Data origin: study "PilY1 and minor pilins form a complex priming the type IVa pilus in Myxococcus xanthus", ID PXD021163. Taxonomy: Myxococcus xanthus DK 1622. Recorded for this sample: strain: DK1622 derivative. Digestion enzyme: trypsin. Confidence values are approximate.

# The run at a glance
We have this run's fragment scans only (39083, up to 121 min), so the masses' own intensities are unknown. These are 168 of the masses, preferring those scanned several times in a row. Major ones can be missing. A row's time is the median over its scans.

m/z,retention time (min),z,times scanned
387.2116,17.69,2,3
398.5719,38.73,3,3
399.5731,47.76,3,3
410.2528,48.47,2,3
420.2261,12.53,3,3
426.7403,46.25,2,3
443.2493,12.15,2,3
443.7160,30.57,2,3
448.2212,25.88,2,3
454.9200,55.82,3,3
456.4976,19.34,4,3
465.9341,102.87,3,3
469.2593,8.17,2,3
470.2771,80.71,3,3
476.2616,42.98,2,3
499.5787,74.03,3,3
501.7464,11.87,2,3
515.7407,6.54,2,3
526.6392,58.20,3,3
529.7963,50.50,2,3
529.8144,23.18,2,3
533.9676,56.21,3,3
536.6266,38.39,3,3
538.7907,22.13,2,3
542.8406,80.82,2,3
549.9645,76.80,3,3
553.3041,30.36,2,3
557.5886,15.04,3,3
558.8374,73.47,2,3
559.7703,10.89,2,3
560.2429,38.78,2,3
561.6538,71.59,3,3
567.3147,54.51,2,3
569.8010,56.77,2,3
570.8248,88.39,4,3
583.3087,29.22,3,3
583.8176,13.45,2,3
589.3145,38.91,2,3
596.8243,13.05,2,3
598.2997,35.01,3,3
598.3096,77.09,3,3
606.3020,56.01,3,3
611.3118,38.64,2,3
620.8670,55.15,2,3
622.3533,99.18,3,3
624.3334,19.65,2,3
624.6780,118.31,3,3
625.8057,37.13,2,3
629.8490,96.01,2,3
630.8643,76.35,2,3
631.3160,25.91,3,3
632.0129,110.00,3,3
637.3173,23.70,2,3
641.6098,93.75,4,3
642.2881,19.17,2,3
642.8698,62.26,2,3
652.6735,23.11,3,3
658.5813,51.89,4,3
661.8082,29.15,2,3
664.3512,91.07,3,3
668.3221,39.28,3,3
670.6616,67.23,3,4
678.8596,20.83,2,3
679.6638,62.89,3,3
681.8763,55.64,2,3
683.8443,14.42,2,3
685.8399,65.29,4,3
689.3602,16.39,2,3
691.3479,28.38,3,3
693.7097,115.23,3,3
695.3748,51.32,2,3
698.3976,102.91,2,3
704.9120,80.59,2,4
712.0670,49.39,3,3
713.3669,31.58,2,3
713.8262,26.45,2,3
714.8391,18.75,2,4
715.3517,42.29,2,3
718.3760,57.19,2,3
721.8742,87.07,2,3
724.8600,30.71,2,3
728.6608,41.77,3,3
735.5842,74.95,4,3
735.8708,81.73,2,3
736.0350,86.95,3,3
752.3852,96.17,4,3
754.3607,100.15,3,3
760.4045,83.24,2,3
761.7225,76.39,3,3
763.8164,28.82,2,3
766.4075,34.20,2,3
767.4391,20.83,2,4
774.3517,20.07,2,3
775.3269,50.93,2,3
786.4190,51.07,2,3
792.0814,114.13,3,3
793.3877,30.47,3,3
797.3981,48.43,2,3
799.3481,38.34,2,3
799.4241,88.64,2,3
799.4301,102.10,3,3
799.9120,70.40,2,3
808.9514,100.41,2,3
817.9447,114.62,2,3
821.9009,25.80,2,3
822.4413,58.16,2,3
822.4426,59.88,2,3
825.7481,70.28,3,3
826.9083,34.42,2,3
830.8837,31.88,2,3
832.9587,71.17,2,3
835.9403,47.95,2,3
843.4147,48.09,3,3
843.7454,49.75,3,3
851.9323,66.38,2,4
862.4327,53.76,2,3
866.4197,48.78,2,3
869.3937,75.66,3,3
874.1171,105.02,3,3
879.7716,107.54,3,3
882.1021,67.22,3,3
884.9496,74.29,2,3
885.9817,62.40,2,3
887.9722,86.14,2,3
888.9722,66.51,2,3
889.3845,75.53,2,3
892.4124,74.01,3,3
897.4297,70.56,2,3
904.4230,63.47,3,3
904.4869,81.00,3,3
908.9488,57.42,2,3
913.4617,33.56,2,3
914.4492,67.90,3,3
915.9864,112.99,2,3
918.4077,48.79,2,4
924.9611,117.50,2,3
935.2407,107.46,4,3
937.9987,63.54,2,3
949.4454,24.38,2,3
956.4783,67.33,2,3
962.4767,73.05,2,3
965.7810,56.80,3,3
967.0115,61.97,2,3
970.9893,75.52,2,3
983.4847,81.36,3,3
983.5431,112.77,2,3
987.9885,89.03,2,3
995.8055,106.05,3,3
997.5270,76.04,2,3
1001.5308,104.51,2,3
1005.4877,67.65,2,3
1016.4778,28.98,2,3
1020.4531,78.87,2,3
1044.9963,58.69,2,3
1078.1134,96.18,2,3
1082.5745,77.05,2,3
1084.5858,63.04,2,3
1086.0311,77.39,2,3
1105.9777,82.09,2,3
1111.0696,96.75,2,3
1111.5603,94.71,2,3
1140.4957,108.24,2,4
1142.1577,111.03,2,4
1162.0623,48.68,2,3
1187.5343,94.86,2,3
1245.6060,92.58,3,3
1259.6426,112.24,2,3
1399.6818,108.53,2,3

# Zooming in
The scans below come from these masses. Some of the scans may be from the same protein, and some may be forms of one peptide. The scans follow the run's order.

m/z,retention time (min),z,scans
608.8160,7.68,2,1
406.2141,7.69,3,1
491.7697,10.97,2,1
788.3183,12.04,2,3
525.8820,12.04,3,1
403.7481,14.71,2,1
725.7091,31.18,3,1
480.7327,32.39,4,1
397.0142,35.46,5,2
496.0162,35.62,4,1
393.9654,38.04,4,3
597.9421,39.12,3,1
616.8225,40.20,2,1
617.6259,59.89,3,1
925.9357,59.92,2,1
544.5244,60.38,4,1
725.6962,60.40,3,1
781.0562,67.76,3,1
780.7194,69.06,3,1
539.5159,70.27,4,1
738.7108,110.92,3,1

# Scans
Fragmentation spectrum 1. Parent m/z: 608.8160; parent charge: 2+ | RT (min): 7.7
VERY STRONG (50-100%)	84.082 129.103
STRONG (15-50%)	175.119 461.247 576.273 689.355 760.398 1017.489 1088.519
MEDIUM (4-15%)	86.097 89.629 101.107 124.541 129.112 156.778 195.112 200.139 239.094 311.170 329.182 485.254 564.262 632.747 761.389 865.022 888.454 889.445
Peptide: KAEQAIDSGAAR (confidence 99%)
From: Anthranilate phosphoribosyltransferase (trpD, Q1CZH6)
Peak labels:
* 175.119 = y_1 +R
* 461.247 = y_5
* 576.273 = y_6 +D
* 689.355 = y_7 +I
* 760.398 = y_8 +A
* 888.454 = y_9 +Q
* 1017.489 = y_10 +E
* 1088.519 = y_11 +A
* 200.139 = b_2 +KA
* 329.182 = b_3 +E
* 311.170 = b_3-H2O
* 101.107 = a_1
* 84.082 = K-NH3 immonium
* 86.097 = L/I immonium
* 129.112 = R immonium

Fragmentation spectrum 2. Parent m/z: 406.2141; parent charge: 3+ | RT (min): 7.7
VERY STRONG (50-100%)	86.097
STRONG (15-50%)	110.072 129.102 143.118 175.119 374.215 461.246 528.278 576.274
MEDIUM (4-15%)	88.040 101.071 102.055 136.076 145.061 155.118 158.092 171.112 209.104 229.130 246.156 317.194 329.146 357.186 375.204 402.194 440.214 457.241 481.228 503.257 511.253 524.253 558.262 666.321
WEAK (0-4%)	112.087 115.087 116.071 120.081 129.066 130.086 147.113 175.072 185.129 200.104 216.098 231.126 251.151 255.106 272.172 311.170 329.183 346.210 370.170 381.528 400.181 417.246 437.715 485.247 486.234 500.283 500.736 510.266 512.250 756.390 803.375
Same neutral mass as scan 1, at another charge and at about the same time. Recurring here: that scan's b_3, y_1, y_5 and y_6.
Peptide: KAEQAIDSGAAR (confidence 99%)
From: Anthranilate phosphoribosyltransferase (trpD, Q1CZH6)
Peak labels:
* 175.119 = y_1 +R
* 246.156 = y_2 +A
* 317.194 = y_3 +A
* 374.215 = y_4 +G
* 461.246 = y_5 +S
* 231.126 = y_5 2+
* 576.274 = y_6 +D
* 329.183 = b_3 +KAE
* 457.241 = b_4 +Q
* 528.278 = b_5 +A
* 756.390 = b_7 +ID
* 158.092 = y_1-NH3
* 229.130 = y_2-NH3
* 357.186 = y_4-NH3
* 558.262 = y_6-H2O
* 500.736 = y_10-NH3 2+
* 311.170 = b_3-H2O
* 440.214 = b_4-NH3
* 510.266 = b_5-H2O
* 511.253 = b_5-NH3
* 500.283 = a_5
* 129.066 = int(GA)
* 145.061 = int(SG)
* 185.129 = int(AI)
* 200.104 = int(QA)
* 216.098 = int(SGA)
* 329.146 = int(AEQ)
* 400.181 = int(AEQA)
* 86.097 = L/I immonium
* 88.040 = D immonium
* 101.071 = Q immonium
* 102.055 = E immonium
* 112.087 = R-NH3 immonium

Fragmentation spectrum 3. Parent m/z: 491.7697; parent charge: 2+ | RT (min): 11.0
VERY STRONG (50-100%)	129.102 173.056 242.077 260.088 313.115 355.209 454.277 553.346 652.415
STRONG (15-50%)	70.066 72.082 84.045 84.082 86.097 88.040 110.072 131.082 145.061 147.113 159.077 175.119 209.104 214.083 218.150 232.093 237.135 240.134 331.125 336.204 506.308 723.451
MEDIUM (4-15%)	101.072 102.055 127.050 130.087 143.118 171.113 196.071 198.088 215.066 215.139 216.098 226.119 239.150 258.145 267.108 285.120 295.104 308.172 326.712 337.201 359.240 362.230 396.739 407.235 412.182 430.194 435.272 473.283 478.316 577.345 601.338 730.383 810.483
Peptide: DGSAVVVHAK (confidence 99%)
From: Superoxide dismutase [Cu-Zn] (sodC, Q1D024)
Peak labels:
* 147.113 = y_1 +K
* 218.150 = y_2 +A
* 355.209 = y_3 +H
* 454.277 = y_4 +V
* 553.346 = y_5 +V
* 652.415 = y_6 +V
* 326.712 = y_6 2+
* 723.451 = y_7 +A
* 362.230 = y_7 2+
* 810.483 = y_8 +S
* 173.056 = b_2 +DG
* 260.088 = b_3 +S
* 331.125 = b_4 +A
* 430.194 = b_5 +V
* 129.102 = y_1-H2O
* 130.087 = y_1-NH3
* 337.201 = y_3-H2O
* 396.739 = y_8-H2O 2+
* 242.077 = b_3-H2O
* 313.115 = b_4-H2O
* 412.182 = b_5-H2O
* 88.040 = a_1
* 145.061 = a_2
* 232.093 = a_3
* 131.082 = int(SA-CO)
* 143.118 = int(AV-CO)
* 159.077 = int(SA)
* 171.113 = int(AV)
* 198.088 = int(GSA-H2O)
* 209.104 = int(HA)
* 216.098 = int(GSA)
* 237.135 = int(VH)
* 240.134 = int(SAV-H2O)
* 258.145 = int(SAV)
* 308.172 = int(VHA)
* 336.204 = int(VVH)
* 435.272 = int(VVVH)
* 72.082 = V immonium
* 84.082 = K-NH3 immonium
* 110.072 = H immonium

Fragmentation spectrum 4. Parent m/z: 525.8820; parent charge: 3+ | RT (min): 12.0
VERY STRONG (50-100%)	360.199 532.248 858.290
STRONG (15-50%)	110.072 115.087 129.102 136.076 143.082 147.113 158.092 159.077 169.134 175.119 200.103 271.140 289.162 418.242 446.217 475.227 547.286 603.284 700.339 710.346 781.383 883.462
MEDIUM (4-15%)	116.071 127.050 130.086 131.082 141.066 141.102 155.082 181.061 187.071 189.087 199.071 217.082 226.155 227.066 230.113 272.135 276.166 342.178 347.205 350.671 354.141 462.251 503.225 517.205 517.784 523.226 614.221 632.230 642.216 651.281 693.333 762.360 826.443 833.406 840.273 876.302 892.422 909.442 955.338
Peptide: EDDYHTDPAGDAGGR (confidence 99%)
From: Superoxide dismutase [Cu-Zn] (sodC, Q1D024)
Peak labels:
* 175.119 = y_1 +R
* 289.162 = y_3 +GG
* 360.199 = y_4 +A
* 475.227 = y_5 +D
* 532.248 = y_6 +G
* 603.284 = y_7 +A
* 700.339 = y_8 +P
* 350.671 = y_8 2+
* 876.302 = b_7
* 158.092 = y_1-NH3
* 272.135 = y_3-NH3
* 227.066 = b_2-H2O
* 642.216 = b_5-H2O
* 858.290 = b_7-H2O
* 955.338 = b_8-H2O
* 217.082 = a_2
* 159.077 = int(DA-CO)
* 187.071 = int(DA)
* 354.141 = int(HTD)
* 517.205 = int(DYHT)
* 110.072 = H immonium
* 136.076 = Y immonium
Probable second peptide in the scan: AAQAYEAATR (2+, m/z 526.26): b_2 143.082, b_3 271.140, y_2 276.166, b_4 342.178, y_3 347.205, y_4 418.242, y_5 547.286, y_6 710.346, y_7 781.383, y_8 909.442

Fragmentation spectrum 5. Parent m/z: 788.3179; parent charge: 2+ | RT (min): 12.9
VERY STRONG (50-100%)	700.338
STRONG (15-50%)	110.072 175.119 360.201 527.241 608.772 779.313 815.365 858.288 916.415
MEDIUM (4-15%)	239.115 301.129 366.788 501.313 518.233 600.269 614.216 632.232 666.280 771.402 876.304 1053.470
The same neutral mass as scan 4, in a different charge state. Shared peaks include that scan's b_7, y_1, y_4 and y_8.
Peptide: EDDYHTDPAGDAGGR (confidence 99%)
From: Superoxide dismutase [Cu-Zn] (sodC, Q1D024)
Peak labels:
* 175.119 = y_1 +R
* 360.201 = y_4 +AGG
* 700.338 = y_8
* 815.365 = y_9 +D
* 916.415 = y_10 +T
* 1053.470 = y_11 +H
* 527.241 = y_11 2+
* 608.772 = y_12 2+ +Y
* 666.280 = y_13 2+ +D
* 876.304 = b_7
* 518.233 = y_11-H2O 2+
* 858.288 = b_7-H2O
* 779.313 = precursor-H2O 2+
* 239.115 = int(HT)
* 301.129 = int(YH)
* 110.072 = H immonium

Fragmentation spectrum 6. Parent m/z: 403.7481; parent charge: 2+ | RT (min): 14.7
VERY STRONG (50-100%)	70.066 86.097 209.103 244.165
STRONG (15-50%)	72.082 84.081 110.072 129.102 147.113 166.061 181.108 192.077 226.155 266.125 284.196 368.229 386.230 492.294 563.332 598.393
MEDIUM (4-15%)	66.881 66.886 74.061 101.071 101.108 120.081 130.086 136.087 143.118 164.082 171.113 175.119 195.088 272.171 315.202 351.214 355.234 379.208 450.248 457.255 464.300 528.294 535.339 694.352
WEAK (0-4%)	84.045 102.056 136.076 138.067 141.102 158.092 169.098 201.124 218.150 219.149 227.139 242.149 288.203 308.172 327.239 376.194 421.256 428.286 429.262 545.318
Peptide: AHGLLAPK (confidence 99%)
From: Superoxide dismutase [Cu-Zn] (sodC, Q1D024)
Peak labels:
* 147.113 = y_1 +K
* 244.165 = y_2 +P
* 315.202 = y_3 +A
* 428.286 = y_4 +L
* 598.393 = y_6 +GL
* 368.229 = y_7 2+ +H
* 209.103 = b_2 +AH
* 266.125 = b_3 +G
* 379.208 = b_4 +L
* 492.294 = b_5 +L
* 563.332 = b_6 +A
* 129.102 = y_1-H2O
* 130.086 = y_1-NH3
* 226.155 = y_2-H2O
* 227.139 = y_2-NH3
* 545.318 = b_6-H2O
* 181.108 = a_2
* 351.214 = a_4
* 464.300 = a_5
* 535.339 = a_6
* 141.102 = int(AP-CO)
* 143.118 = int(GL-CO)
* 169.098 = int(AP)
* 171.113 = int(GL)
* 195.088 = int(HG)
* 284.196 = int(GLL)
* 308.172 = int(HGL)
* 355.234 = int(GLLA)
* 421.256 = int(HGLL)
* 70.066 = P immonium
* 84.081 = K-NH3 immonium
* 86.097 = L/I immonium
* 101.108 = K immonium
* 110.072 = H immonium

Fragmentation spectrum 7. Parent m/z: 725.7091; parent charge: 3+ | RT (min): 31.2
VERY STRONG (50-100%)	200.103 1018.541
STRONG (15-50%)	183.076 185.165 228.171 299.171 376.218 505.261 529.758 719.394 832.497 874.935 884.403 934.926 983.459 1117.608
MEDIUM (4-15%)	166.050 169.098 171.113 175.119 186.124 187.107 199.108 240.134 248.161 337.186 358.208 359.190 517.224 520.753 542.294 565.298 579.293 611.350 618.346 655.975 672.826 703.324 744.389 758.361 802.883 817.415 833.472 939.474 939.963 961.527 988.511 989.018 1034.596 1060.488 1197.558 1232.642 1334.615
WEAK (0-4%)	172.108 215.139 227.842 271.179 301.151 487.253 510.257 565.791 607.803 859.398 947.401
Peptide: AQVKDSEGKDVGEITLEQTK (confidence 99%)
From: Superoxide dismutase [Cu-Zn] (sodC, Q1D024)
Peak labels:
* 248.161 = y_2 +TK
* 376.218 = y_3 +Q
* 505.261 = y_4 +E
* 618.346 = y_5 +L
* 719.394 = y_6 +T
* 961.527 = y_8 +EI
* 1018.541 = y_9 +G
* 1117.608 = y_10 +V
* 1232.642 = y_11 +D
* 817.415 = y_15 2+
* 874.935 = y_16 2+ +D
* 988.511 = y_18 2+ +VK
* 200.103 = b_2 +AQ
* 299.171 = b_3 +V
* 542.294 = b_5 +KD
* 758.361 = b_7 +SE
* 529.758 = b_10 2+ +GKD
* 579.293 = b_11 2+ +V
* 607.803 = b_12 2+ +G
* 358.208 = y_3-H2O
* 359.190 = y_3-NH3
* 487.253 = y_4-H2O
* 183.076 = b_2-NH3
* 520.753 = b_10-H2O 2+
* 172.108 = a_2
* 271.179 = a_3
* 186.124 = int(GK)
* 215.139 = int(IT)
* 228.171 = int(VK)
* 301.151 = int(GKD)
* 989.018 = y_18 2+ iso1

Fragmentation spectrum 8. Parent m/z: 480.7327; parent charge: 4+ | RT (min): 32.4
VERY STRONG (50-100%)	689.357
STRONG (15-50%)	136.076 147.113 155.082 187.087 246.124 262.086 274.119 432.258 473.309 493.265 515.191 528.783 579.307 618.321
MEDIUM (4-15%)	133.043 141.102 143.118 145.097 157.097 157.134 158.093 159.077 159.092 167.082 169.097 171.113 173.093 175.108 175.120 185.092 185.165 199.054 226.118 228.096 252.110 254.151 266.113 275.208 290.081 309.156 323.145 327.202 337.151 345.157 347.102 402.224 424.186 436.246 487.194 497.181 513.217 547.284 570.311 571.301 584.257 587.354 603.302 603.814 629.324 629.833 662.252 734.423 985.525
Peptide: C[Carbamidomethyl]EGPAFTTAGGHFNPTKK (confidence 99%)
From: Superoxide dismutase [Cu-Zn] (sodC, Q1D024)
Peak labels:
* 147.113 = y_1 +K
* 275.208 = y_2 +K
* 473.309 = y_4 +PT
* 587.354 = y_5 +N
* 734.423 = y_6 +F
* 436.246 = y_7 2+ +H
* 985.525 = y_9 +GG
* 493.265 = y_9 2+
* 528.783 = y_10 2+ +A
* 579.307 = y_11 2+ +T
* 629.833 = y_12 2+ +T
* 290.081 = b_2 +C[Carbamidomethyl]E
* 347.102 = b_3 +G
* 515.191 = b_5 +PA
* 497.181 = b_5-H2O
* 133.043 = a_1
* 262.086 = a_2
* 226.118 = int(GPA)
* 252.110 = int(GGH)
* 323.145 = int(AGGH)
* 327.202 = int(PTK)

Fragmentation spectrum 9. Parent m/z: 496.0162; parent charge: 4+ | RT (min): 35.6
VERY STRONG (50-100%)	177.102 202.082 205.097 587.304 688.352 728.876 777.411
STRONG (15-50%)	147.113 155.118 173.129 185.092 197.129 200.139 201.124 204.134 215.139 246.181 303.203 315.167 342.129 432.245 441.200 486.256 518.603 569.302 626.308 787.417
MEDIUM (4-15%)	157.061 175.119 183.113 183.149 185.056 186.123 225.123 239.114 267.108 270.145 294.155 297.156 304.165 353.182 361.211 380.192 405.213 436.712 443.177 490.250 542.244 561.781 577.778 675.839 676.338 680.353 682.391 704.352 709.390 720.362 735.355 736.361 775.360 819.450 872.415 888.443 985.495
Peptide: LSNLPPGQHAFHIHEVGK (confidence 99%)
From: Superoxide dismutase [Cu-Zn] (sodC, Q1D024)
Peak labels:
* 147.113 = y_1 +K
* 204.134 = y_2 +G
* 303.203 = y_3 +V
* 432.245 = y_4 +E
* 569.302 = y_5 +H
* 682.391 = y_6 +I
* 819.450 = y_7 +H
* 680.353 = y_12 2+
* 728.876 = y_13 2+ +P
* 486.256 = y_13 3+
* 777.411 = y_14 2+ +P
* 518.603 = y_14 3+
* 201.124 = b_2 +LS
* 315.167 = b_3 +N
* 186.123 = y_2-H2O
* 720.362 = y_13-NH3 2+
* 183.113 = b_2-H2O
* 297.156 = b_3-H2O
* 173.129 = a_2
* 380.192 = int(IHE)

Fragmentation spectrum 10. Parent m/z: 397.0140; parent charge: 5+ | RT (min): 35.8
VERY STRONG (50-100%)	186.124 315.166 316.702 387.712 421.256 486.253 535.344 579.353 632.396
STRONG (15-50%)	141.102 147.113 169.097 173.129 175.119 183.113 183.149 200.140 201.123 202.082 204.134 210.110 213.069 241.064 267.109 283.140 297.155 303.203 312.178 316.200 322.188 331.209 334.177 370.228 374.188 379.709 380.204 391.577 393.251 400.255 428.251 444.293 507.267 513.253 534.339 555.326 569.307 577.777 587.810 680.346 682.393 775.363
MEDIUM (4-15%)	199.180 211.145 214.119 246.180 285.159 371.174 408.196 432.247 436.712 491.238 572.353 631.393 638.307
The same neutral mass as scan 9, at another charge and at about the same time. Recurring here: that scan's y_1, y_2, y_3, y_4, y_5, y_6, y_12 2+ and y_13 3+.
Peptide: LSNLPPGQHAFHIHEVGK (confidence 99%)
From: Superoxide dismutase [Cu-Zn] (sodC, Q1D024)
Peak labels:
* 147.113 = y_1 +K
* 204.134 = y_2 +G
* 303.203 = y_3 +V
* 432.247 = y_4 +E
* 569.307 = y_5 +H
* 285.159 = y_5 2+
* 682.393 = y_6 +I
* 587.810 = y_10 2+
* 680.346 = y_12 2+ +GQ
* 486.253 = y_13 3+ +P
* 201.123 = b_2 +LS
* 315.166 = b_3 +N
* 428.251 = b_4 +L
* 186.124 = y_2-H2O
* 183.113 = b_2-H2O
* 297.155 = b_3-H2O
* 173.129 = a_2
* 400.255 = a_4
* 283.140 = int(PGQ)
* 491.238 = int(PGQHA)
* 638.307 = int(PGQHAF)

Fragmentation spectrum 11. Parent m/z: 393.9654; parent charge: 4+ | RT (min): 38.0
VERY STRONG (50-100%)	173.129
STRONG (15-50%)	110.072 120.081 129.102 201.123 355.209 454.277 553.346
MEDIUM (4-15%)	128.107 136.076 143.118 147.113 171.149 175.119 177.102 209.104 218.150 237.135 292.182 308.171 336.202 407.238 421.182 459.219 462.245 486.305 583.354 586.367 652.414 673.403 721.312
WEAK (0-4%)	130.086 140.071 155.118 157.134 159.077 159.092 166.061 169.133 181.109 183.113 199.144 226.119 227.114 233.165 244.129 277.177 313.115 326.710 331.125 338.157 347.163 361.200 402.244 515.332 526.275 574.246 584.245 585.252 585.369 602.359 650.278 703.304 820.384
Relative to scan 3, this peptide measures about 590.31 Da heavier. The peaks in common include scan 3's y_1, y_2, y_3, y_4, y_5, y_6 and y_6 2+.
Peptide: SLFDKDGSAVVVHAK (confidence 99%)
From: Superoxide dismutase [Cu-Zn] (sodC, Q1D024)
Peak labels:
* 147.113 = y_1 +K
* 218.150 = y_2 +A
* 355.209 = y_3 +H
* 454.277 = y_4 +V
* 553.346 = y_5 +V
* 277.177 = y_5 2+
* 652.414 = y_6 +V
* 326.710 = y_6 2+
* 201.123 = b_2 +SL
* 129.102 = y_1-H2O
* 130.086 = y_1-NH3
* 183.113 = b_2-H2O
* 173.129 = a_2
* 159.077 = int(SA)
* 171.149 = int(VV-CO)
* 181.109 = int(HA-CO)
* 199.144 = int(VV)
* 209.104 = int(HA)
* 237.135 = int(VH)
* 244.129 = int(DK)
* 308.171 = int(VHA)
* 331.125 = int(DGSA)
* 336.202 = int(VVH)
* 407.238 = int(VVHA)
* 110.072 = H immonium
* 120.081 = F immonium
Probable second peptide in the scan: LSALNIR (2+, m/z 393.75): y_1 175.119, y_3 402.244, y_4 515.332, y_5 586.367, y_6 673.403

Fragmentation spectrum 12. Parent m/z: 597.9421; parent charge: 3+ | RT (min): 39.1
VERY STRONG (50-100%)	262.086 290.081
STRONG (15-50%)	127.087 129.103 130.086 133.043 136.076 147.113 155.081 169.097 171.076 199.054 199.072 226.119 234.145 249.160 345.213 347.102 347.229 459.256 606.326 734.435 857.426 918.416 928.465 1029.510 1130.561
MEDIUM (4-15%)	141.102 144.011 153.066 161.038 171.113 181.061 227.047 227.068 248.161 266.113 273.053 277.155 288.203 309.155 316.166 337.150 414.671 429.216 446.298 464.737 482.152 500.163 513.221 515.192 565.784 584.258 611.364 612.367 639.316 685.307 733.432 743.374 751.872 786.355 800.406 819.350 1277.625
Against scan 8, this peptide measures about 128.10 Da lighter. The peaks in common include scan 8's b_2, b_3, b_5 and y_1. Shifted by that mass, divided by the ion's charge: scan 8's y_4 to 345.213 (y_3 here), y_5 to 459.256 (y_4 here), y_6 to 606.326 (y_5 here), y_9 to 857.426 (y_8 here), y_9 2+ to 429.216 (y_8 2+ here).
Peptide: C[Carbamidomethyl]EGPAFTTAGGHFNPTK (confidence 99%)
From: Superoxide dismutase [Cu-Zn] (sodC, Q1D024)
Peak labels:
* 147.113 = y_1 +K
* 248.161 = y_2 +T
* 345.213 = y_3 +P
* 459.256 = y_4 +N
* 606.326 = y_5 +F
* 800.406 = y_7 +GH
* 857.426 = y_8 +G
* 429.216 = y_8 2+
* 928.465 = y_9 +A
* 464.737 = y_9 2+
* 1029.510 = y_10 +T
* 1130.561 = y_11 +T
* 565.784 = y_11 2+
* 1277.625 = y_12 +F
* 639.316 = y_12 2+
* 751.872 = y_15 2+ +GPA
* 290.081 = b_2 +C[Carbamidomethyl]E
* 347.102 = b_3 +G
* 515.192 = b_5 +PA
* 129.103 = y_1-H2O
* 130.086 = y_1-NH3
* 133.043 = a_1
* 262.086 = a_2
* 127.087 = int(GP-CO)
* 141.102 = int(PA-CO)
* 155.081 = int(GP)
* 169.097 = int(PA)
* 226.119 = int(GPA)
* 316.166 = int(PAF)

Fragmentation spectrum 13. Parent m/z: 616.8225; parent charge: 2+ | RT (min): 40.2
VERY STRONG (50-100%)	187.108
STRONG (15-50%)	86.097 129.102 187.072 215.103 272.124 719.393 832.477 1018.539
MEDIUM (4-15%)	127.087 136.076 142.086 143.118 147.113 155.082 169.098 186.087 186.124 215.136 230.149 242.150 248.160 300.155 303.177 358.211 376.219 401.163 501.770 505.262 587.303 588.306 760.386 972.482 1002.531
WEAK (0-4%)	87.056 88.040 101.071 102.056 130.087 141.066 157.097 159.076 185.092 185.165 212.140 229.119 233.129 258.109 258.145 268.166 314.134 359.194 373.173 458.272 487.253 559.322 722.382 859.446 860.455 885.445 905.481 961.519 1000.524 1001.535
Compared with scan 7, the neutral mass is about 942.48 Da lighter. The peaks in common include scan 7's y_2, y_3, y_4, y_6, y_8 and y_9.
Peptide: DVGEITLEQTK (confidence 99%)
From: Superoxide dismutase [Cu-Zn] (sodC, Q1D024)
Peak labels:
* 147.113 = y_1 +K
* 248.160 = y_2 +T
* 376.219 = y_3 +Q
* 505.262 = y_4 +E
* 719.393 = y_6 +TL
* 832.477 = y_7 +I
* 961.519 = y_8 +E
* 1018.539 = y_9 +G
* 215.103 = b_2 +DV
* 272.124 = b_3 +G
* 401.163 = b_4 +E
* 129.102 = y_1-H2O
* 130.087 = y_1-NH3
* 230.149 = y_2-H2O
* 358.211 = y_3-H2O
* 359.194 = y_3-NH3
* 487.253 = y_4-H2O
* 1000.524 = y_9-H2O
* 88.040 = a_1
* 187.108 = a_2
* 373.173 = a_4
* 157.097 = int(VG)
* 159.076 = int(GE-CO)
* 187.072 = int(GE)
* 258.109 = int(EQ)
* 300.155 = int(GEI)
* 86.097 = L/I immonium
* 101.071 = Q immonium
* 102.056 = E immonium
* 1001.535 = y_9-H2O iso1

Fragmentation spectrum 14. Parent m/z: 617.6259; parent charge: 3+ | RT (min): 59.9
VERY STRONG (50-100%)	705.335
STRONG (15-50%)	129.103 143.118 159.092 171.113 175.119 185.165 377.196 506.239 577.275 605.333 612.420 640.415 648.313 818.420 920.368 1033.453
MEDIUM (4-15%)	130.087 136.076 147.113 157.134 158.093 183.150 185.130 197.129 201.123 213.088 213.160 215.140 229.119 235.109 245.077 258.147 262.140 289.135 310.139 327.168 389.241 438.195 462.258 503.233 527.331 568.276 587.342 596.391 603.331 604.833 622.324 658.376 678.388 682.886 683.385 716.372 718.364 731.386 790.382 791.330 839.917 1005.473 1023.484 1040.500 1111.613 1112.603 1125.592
Peptide: MKGETEDEILGAAEAMR (confidence 99%)
From: Anthranilate phosphoribosyltransferase (trpD, Q1CZH6)
Peak labels:
* 175.119 = y_1 +R
* 377.196 = y_3 +AM
* 506.239 = y_4 +E
* 577.275 = y_5 +A
* 648.313 = y_6 +A
* 705.335 = y_7 +G
* 818.420 = y_8 +L
* 791.330 = b_7
* 920.368 = b_8 +E
* 1033.453 = b_9 +I
* 158.093 = y_1-NH3
* 289.135 = y_2-NH3

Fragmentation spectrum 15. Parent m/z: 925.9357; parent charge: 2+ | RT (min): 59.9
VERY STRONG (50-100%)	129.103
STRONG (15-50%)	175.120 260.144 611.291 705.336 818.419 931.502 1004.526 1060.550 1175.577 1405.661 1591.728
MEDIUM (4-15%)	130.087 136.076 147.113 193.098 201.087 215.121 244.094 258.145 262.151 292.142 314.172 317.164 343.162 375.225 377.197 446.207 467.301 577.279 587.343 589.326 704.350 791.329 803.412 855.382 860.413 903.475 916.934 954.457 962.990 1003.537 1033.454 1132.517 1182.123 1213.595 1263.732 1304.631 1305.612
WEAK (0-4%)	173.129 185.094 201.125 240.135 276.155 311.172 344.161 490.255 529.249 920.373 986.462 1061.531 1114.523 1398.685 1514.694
The same neutral mass as scan 14, in a different charge state and at about the same time. The peaks in common include scan 14's b_7, b_8, b_9, y_1, y_3, y_5, y_7 and y_8.
Peptide: MKGETEDEILGAAEAMR (confidence 99%)
From: Anthranilate phosphoribosyltransferase (trpD, Q1CZH6)
Peak labels:
* 175.120 = y_1 +R
* 377.197 = y_3 +AM
* 577.279 = y_5 +AE
* 705.336 = y_7 +GA
* 818.419 = y_8 +L
* 931.502 = y_9 +I
* 1060.550 = y_10 +E
* 1175.577 = y_11 +D
* 1304.631 = y_12 +E
* 1405.661 = y_13 +T
* 1591.728 = y_15 +GE
* 860.413 = y_16 2+ +K
* 260.144 = b_2 +MK
* 317.164 = b_3 +G
* 446.207 = b_4 +E
* 791.329 = b_7 +TED
* 920.373 = b_8 +E
* 1033.454 = b_9 +I
* 529.249 = b_5-H2O
* 916.934 = precursor-H2O 2+
* 201.087 = int(AE)
* 343.162 = int(AAEA)
Probable second peptide in the scan: KMPGHYGVDQVTTQNLTVVDVDVEK (3+, m/z 924.80): y_1 147.113, y_2 276.155, y_3 375.225, y_4 490.255, y_6 704.350, y_7 803.412, y_9 1003.537

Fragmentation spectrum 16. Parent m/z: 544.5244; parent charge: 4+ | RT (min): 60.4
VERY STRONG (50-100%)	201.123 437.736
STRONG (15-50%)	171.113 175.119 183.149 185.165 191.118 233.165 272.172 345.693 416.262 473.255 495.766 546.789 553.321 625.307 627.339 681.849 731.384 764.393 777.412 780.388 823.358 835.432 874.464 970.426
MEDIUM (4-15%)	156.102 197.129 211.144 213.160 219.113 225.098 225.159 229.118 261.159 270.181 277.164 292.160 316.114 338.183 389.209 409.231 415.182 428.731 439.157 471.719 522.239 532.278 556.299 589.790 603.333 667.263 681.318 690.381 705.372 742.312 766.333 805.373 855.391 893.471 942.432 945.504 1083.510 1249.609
Peptide: DIDEHGVGFLFAPSHHGALR (confidence 99%)
From: Anthranilate phosphoribosyltransferase (trpD, Q1CZH6)
Peak labels:
* 175.119 = y_1 +R
* 416.262 = y_4 +GAL
* 553.321 = y_5 +H
* 277.164 = y_5 2+
* 690.381 = y_6 +H
* 345.693 = y_6 2+
* 777.412 = y_7 +S
* 389.209 = y_7 2+
* 874.464 = y_8 +P
* 437.736 = y_8 2+
* 292.160 = y_8 3+
* 945.504 = y_9 +A
* 473.255 = y_9 2+
* 546.789 = y_10 2+ +F
* 603.333 = y_11 2+ +L
* 705.372 = y_13 2+ +GF
* 229.118 = b_2 +DI
* 667.263 = b_6
* 766.333 = b_7 +V
* 823.358 = b_8 +G
* 970.426 = b_9 +F
* 1083.510 = b_10 +L
* 428.731 = y_8-H2O 2+
* 201.123 = a_2
* 942.432 = a_9
* 191.118 = int(FA-CO)
* 219.113 = int(FA)
* 225.098 = int(SH)
* 233.165 = int(FL-CO)
* 261.159 = int(FL)
* 439.157 = int(DEHG)
Probable second peptide in the scan: AVVIADEVAHAFHPR (3+, m/z 544.63): b_2 171.113, b_3 270.181, y_2 272.172, y_3 409.231, y_4 556.299, y_5 627.339, y_6 764.393, y_7 835.432, y_11 1249.609

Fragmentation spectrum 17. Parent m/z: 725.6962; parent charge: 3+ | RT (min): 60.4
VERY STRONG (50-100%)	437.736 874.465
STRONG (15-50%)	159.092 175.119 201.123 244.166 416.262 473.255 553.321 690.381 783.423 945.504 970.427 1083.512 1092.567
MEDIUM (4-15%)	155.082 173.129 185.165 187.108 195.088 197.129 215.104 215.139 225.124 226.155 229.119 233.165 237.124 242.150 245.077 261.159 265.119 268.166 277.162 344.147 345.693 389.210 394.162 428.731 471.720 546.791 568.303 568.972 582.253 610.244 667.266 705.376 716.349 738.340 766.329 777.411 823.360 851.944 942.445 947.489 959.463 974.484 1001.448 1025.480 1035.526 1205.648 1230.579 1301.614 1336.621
Same neutral mass as scan 16, in a different charge state and at about the same time. The peaks in common include scan 16's y_7, y_7 2+, y_8, y_8 2+, y_9, y_9 2+, y_10 2+ and y_13 2+.
Peptide: DIDEHGVGFLFAPSHHGALR (confidence 99%)
From: Anthranilate phosphoribosyltransferase (trpD, Q1CZH6)
Peak labels:
* 175.119 = y_1 +R
* 416.262 = y_4 +GAL
* 553.321 = y_5 +H
* 277.162 = y_5 2+
* 690.381 = y_6 +H
* 345.693 = y_6 2+
* 777.411 = y_7 +S
* 389.210 = y_7 2+
* 874.465 = y_8 +P
* 437.736 = y_8 2+
* 945.504 = y_9 +A
* 473.255 = y_9 2+
* 1092.567 = y_10 +F
* 546.791 = y_10 2+
* 1205.648 = y_11 +L
* 705.376 = y_13 2+ +GF
* 783.423 = y_15 2+ +GV
* 851.944 = y_16 2+ +H
* 229.119 = b_2 +DI
* 344.147 = b_3 +D
* 610.244 = b_5 +EH
* 667.266 = b_6 +G
* 766.329 = b_7 +V
* 823.360 = b_8 +G
* 970.427 = b_9 +F
* 1083.512 = b_10 +L
* 1230.579 = b_11 +F
* 1301.614 = b_12 +A
* 428.731 = y_8-H2O 2+
* 201.123 = a_2
* 582.253 = a_5
* 738.340 = a_7
* 195.088 = int(HG)
* 233.165 = int(FL-CO)
* 242.150 = int(GAL)
* 245.077 = int(DE)
* 261.159 = int(FL)

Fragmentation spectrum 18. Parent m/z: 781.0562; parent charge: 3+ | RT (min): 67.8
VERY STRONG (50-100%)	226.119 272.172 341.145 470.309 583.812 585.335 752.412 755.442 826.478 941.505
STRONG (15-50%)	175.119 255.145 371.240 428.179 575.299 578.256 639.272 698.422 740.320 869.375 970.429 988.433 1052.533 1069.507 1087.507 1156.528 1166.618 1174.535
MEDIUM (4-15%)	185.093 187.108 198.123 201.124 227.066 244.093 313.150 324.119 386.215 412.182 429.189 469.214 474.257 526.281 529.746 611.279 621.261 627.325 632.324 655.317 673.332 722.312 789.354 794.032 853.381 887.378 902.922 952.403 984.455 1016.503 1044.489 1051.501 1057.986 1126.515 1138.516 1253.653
Peptide: EDGTVHTFTVSPQDAGLDVVPR at M+1 (confidence 99%)
From: Anthranilate phosphoribosyltransferase (trpD, Q1CZH6)
Peak labels:
* 175.119 = y_1 +R
* 272.172 = y_2 +P
* 371.240 = y_3 +V
* 470.309 = y_4 +V
* 585.335 = y_5 +D
* 698.422 = y_6 +L
* 755.442 = y_7 +G
* 826.478 = y_8 +A
* 941.505 = y_9 +D
* 1166.618 = y_11 +PQ
* 583.812 = y_11 2+
* 1253.653 = y_12 +S
* 627.325 = y_12 2+
* 639.272 = b_6
* 740.320 = b_7 +T
* 988.433 = b_9 +FT
* 1087.507 = b_10 +V
* 1174.535 = b_11 +S
* 255.145 = y_2-NH3
* 1052.533 = y_10-NH3
* 526.281 = y_10-H2O 2+
* 575.299 = y_11-NH3 2+
* 227.066 = b_2-H2O
* 621.261 = b_6-H2O
* 722.312 = b_7-H2O
* 869.375 = b_8-H2O
* 970.429 = b_9-H2O
* 1156.528 = b_11-H2O
* 611.279 = a_6
* 185.093 = int(SP)
* 187.108 = int(VS)
* 198.123 = int(PQ-CO)
* 201.124 = int(TV)
* 226.119 = int(PQ)
* 244.093 = int(QD)
* 313.150 = int(SPQ)
* 341.145 = int(PQD)
* 412.182 = int(PQDA)
* 428.179 = int(SPQD)

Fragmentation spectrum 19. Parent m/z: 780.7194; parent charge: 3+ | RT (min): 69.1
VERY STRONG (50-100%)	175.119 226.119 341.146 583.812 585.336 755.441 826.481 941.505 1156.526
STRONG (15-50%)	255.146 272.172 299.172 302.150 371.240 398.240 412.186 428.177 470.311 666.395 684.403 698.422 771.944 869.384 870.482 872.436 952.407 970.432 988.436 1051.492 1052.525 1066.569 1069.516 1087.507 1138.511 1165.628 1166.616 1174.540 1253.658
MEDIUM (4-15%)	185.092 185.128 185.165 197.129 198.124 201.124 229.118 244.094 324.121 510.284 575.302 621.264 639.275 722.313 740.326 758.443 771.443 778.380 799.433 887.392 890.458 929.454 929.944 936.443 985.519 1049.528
Peptide: EDGTVHTFTVSPQDAGLDVVPR (confidence 99%)
From: Anthranilate phosphoribosyltransferase (trpD, Q1CZH6)
Peak labels:
* 175.119 = y_1 +R
* 272.172 = y_2 +P
* 371.240 = y_3 +V
* 470.311 = y_4 +V
* 585.336 = y_5 +D
* 698.422 = y_6 +L
* 755.441 = y_7 +G
* 826.481 = y_8 +A
* 941.505 = y_9 +D
* 1166.616 = y_11 +PQ
* 583.812 = y_11 2+
* 1253.658 = y_12 +S
* 639.275 = b_6
* 740.326 = b_7 +T
* 887.392 = b_8 +F
* 988.436 = b_9 +T
* 1087.507 = b_10 +V
* 1174.540 = b_11 +S
* 255.146 = y_2-NH3
* 575.302 = y_11-NH3 2+
* 621.264 = b_6-H2O
* 722.313 = b_7-H2O
* 869.384 = b_8-H2O
* 970.432 = b_9-H2O
* 1156.526 = b_11-H2O
* 185.092 = int(SP)
* 197.129 = int(VP)
* 198.124 = int(PQ-CO)
* 201.124 = int(TV)
* 226.119 = int(PQ)
* 229.118 = int(LD)
* 244.094 = int(QD)
* 341.146 = int(PQD)
* 412.186 = int(PQDA)
* 428.177 = int(SPQD)

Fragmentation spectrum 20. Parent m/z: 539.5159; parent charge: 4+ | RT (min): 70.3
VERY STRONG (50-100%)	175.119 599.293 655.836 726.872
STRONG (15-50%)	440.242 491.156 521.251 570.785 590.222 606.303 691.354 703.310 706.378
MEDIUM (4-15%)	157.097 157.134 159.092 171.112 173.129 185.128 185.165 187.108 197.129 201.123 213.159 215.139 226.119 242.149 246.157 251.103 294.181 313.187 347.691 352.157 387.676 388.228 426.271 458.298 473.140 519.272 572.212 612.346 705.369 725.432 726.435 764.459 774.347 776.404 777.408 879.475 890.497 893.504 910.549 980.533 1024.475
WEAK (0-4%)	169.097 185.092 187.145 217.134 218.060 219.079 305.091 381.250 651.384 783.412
Peptide: C[Carbamidomethyl]GSADVLAALGVSMERPHER (confidence 99%)
From: Anthranilate phosphoribosyltransferase (trpD, Q1CZH6)
Peak labels:
* 175.119 = y_1 +R
* 347.691 = y_5 2+
* 521.251 = y_8 2+ +SME
* 570.785 = y_9 2+ +V
* 599.293 = y_10 2+ +G
* 655.836 = y_11 2+ +L
* 691.354 = y_12 2+ +A
* 726.872 = y_13 2+ +A
* 783.412 = y_14 2+ +L
* 218.060 = b_2 +C[Carbamidomethyl]G
* 305.091 = b_3 +S
* 491.156 = b_5 +AD
* 590.222 = b_6 +V
* 703.310 = b_7 +L
* 774.347 = b_8 +A
* 473.140 = b_5-H2O
* 572.212 = b_6-H2O
* 157.097 = int(GV)
* 157.134 = int(LA-CO)
* 169.097 = int(VS-H2O)
* 171.112 = int(LG)
* 185.128 = int(LA)
* 185.165 = int(VL-CO)
* 187.108 = int(VS)
* 213.159 = int(VL)
* 219.079 = int(SM)
* 242.149 = int(ALG)
* 313.187 = int(AALG)

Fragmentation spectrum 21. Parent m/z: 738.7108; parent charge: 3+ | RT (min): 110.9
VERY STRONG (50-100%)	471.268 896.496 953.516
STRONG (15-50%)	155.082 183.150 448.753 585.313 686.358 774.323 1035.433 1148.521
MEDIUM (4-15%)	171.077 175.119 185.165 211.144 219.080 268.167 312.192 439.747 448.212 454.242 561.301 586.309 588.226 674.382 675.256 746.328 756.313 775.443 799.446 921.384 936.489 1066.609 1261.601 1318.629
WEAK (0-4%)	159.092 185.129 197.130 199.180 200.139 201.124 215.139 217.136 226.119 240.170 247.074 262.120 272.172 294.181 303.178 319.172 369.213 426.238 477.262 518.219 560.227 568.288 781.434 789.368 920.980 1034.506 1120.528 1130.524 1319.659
Peptide: DMGFHSVFNLLGPLTNPAGAR (confidence 99%)
From: Anthranilate phosphoribosyltransferase (trpD, Q1CZH6)
Peak labels:
* 175.119 = y_1 +R
* 303.178 = y_3 +GA
* 471.268 = y_5 +PA
* 585.313 = y_6 +N
* 686.358 = y_7 +T
* 799.446 = y_8 +L
* 896.496 = y_9 +P
* 448.753 = y_9 2+
* 953.516 = y_10 +G
* 477.262 = y_10 2+
* 1066.609 = y_11 +L
* 247.074 = b_2 +DM
* 588.226 = b_5 +GFH
* 675.256 = b_6 +S
* 774.323 = b_7 +V
* 921.384 = b_8 +F
* 1035.433 = b_9 +N
* 518.219 = b_9 2+
* 1148.521 = b_10 +L
* 1261.601 = b_11 +L
* 1318.629 = b_12 +G
* 454.242 = y_5-NH3
* 568.288 = y_6-NH3
* 781.434 = y_8-H2O
* 439.747 = y_9-H2O 2+
* 936.489 = y_10-NH3
* 756.313 = b_7-H2O
* 1130.524 = b_10-H2O
* 219.080 = a_2
* 560.227 = a_5
* 746.328 = a_7
* 1120.528 = a_10
* 155.082 = int(GP)
* 183.150 = int(PL-CO)
* 197.130 = int(LT-H2O)
* 211.144 = int(PL)
* 215.139 = int(LT)
* 226.119 = int(PAG)
* 262.120 = int(FN)
* 268.167 = int(LGP)
* 294.181 = int(PLT-H2O)
* 312.192 = int(PLT)
* 369.213 = int(GPLT)
* 426.238 = int(PLTN)
Probable second peptide in the scan: GLFGVRPGHTPFLSLMEPGALTLIESGR (4+, m/z 738.90): y_3 319.172, y_4 448.212, y_5 561.301, y_6 674.382

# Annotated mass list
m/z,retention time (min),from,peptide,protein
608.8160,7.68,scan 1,KAEQAIDSGAAR,trpD
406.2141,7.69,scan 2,KAEQAIDSGAAR,trpD
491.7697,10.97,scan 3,DGSAVVVHAK,sodC
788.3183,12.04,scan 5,EDDYHTDPAGDAGGR,sodC
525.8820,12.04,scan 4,EDDYHTDPAGDAGGR,sodC
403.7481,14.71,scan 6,AHGLLAPK,sodC
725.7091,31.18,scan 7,AQVKDSEGKDVGEITLEQTK,sodC
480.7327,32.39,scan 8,C[Carbamidomethyl]EGPAFTTAGGHFNPTKK,sodC
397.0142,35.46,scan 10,LSNLPPGQHAFHIHEVGK,sodC
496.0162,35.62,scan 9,LSNLPPGQHAFHIHEVGK,sodC
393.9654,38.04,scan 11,SLFDKDGSAVVVHAK,sodC
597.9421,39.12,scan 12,C[Carbamidomethyl]EGPAFTTAGGHFNPTK,sodC
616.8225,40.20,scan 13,DVGEITLEQTK,sodC
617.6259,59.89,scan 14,MKGETEDEILGAAEAMR,trpD
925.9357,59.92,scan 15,MKGETEDEILGAAEAMR,trpD
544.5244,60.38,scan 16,DIDEHGVGFLFAPSHHGALR,trpD
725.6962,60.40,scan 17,DIDEHGVGFLFAPSHHGALR,trpD
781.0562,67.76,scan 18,EDGTVHTFTVSPQDAGLDVVPR at M+1,trpD
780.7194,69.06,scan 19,EDGTVHTFTVSPQDAGLDVVPR,trpD
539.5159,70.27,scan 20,C[Carbamidomethyl]GSADVLAALGVSMERPHER,trpD
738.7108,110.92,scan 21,DMGFHSVFNLLGPLTNPAGAR,trpD

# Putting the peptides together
- Scans 1, 2, 14, 15, 16, 17, 18, 19, 20 and 21: 6 peptides of Anthranilate phosphoribosyltransferase (trpD, Q1CZH6). These scans cover residues 47-63, 119-138, 142-161, 169-189, 241-262 and 315-326 of its 338 residues.
- Scans 3, 4, 5, 6, 7, 8, 9, 10, 11, 12 and 13: 9 peptides of Superoxide dismutase [Cu-Zn] (sodC, Q1D024). These scans cover residues 51-70, 79-122 and 154-183 of its 192 residues.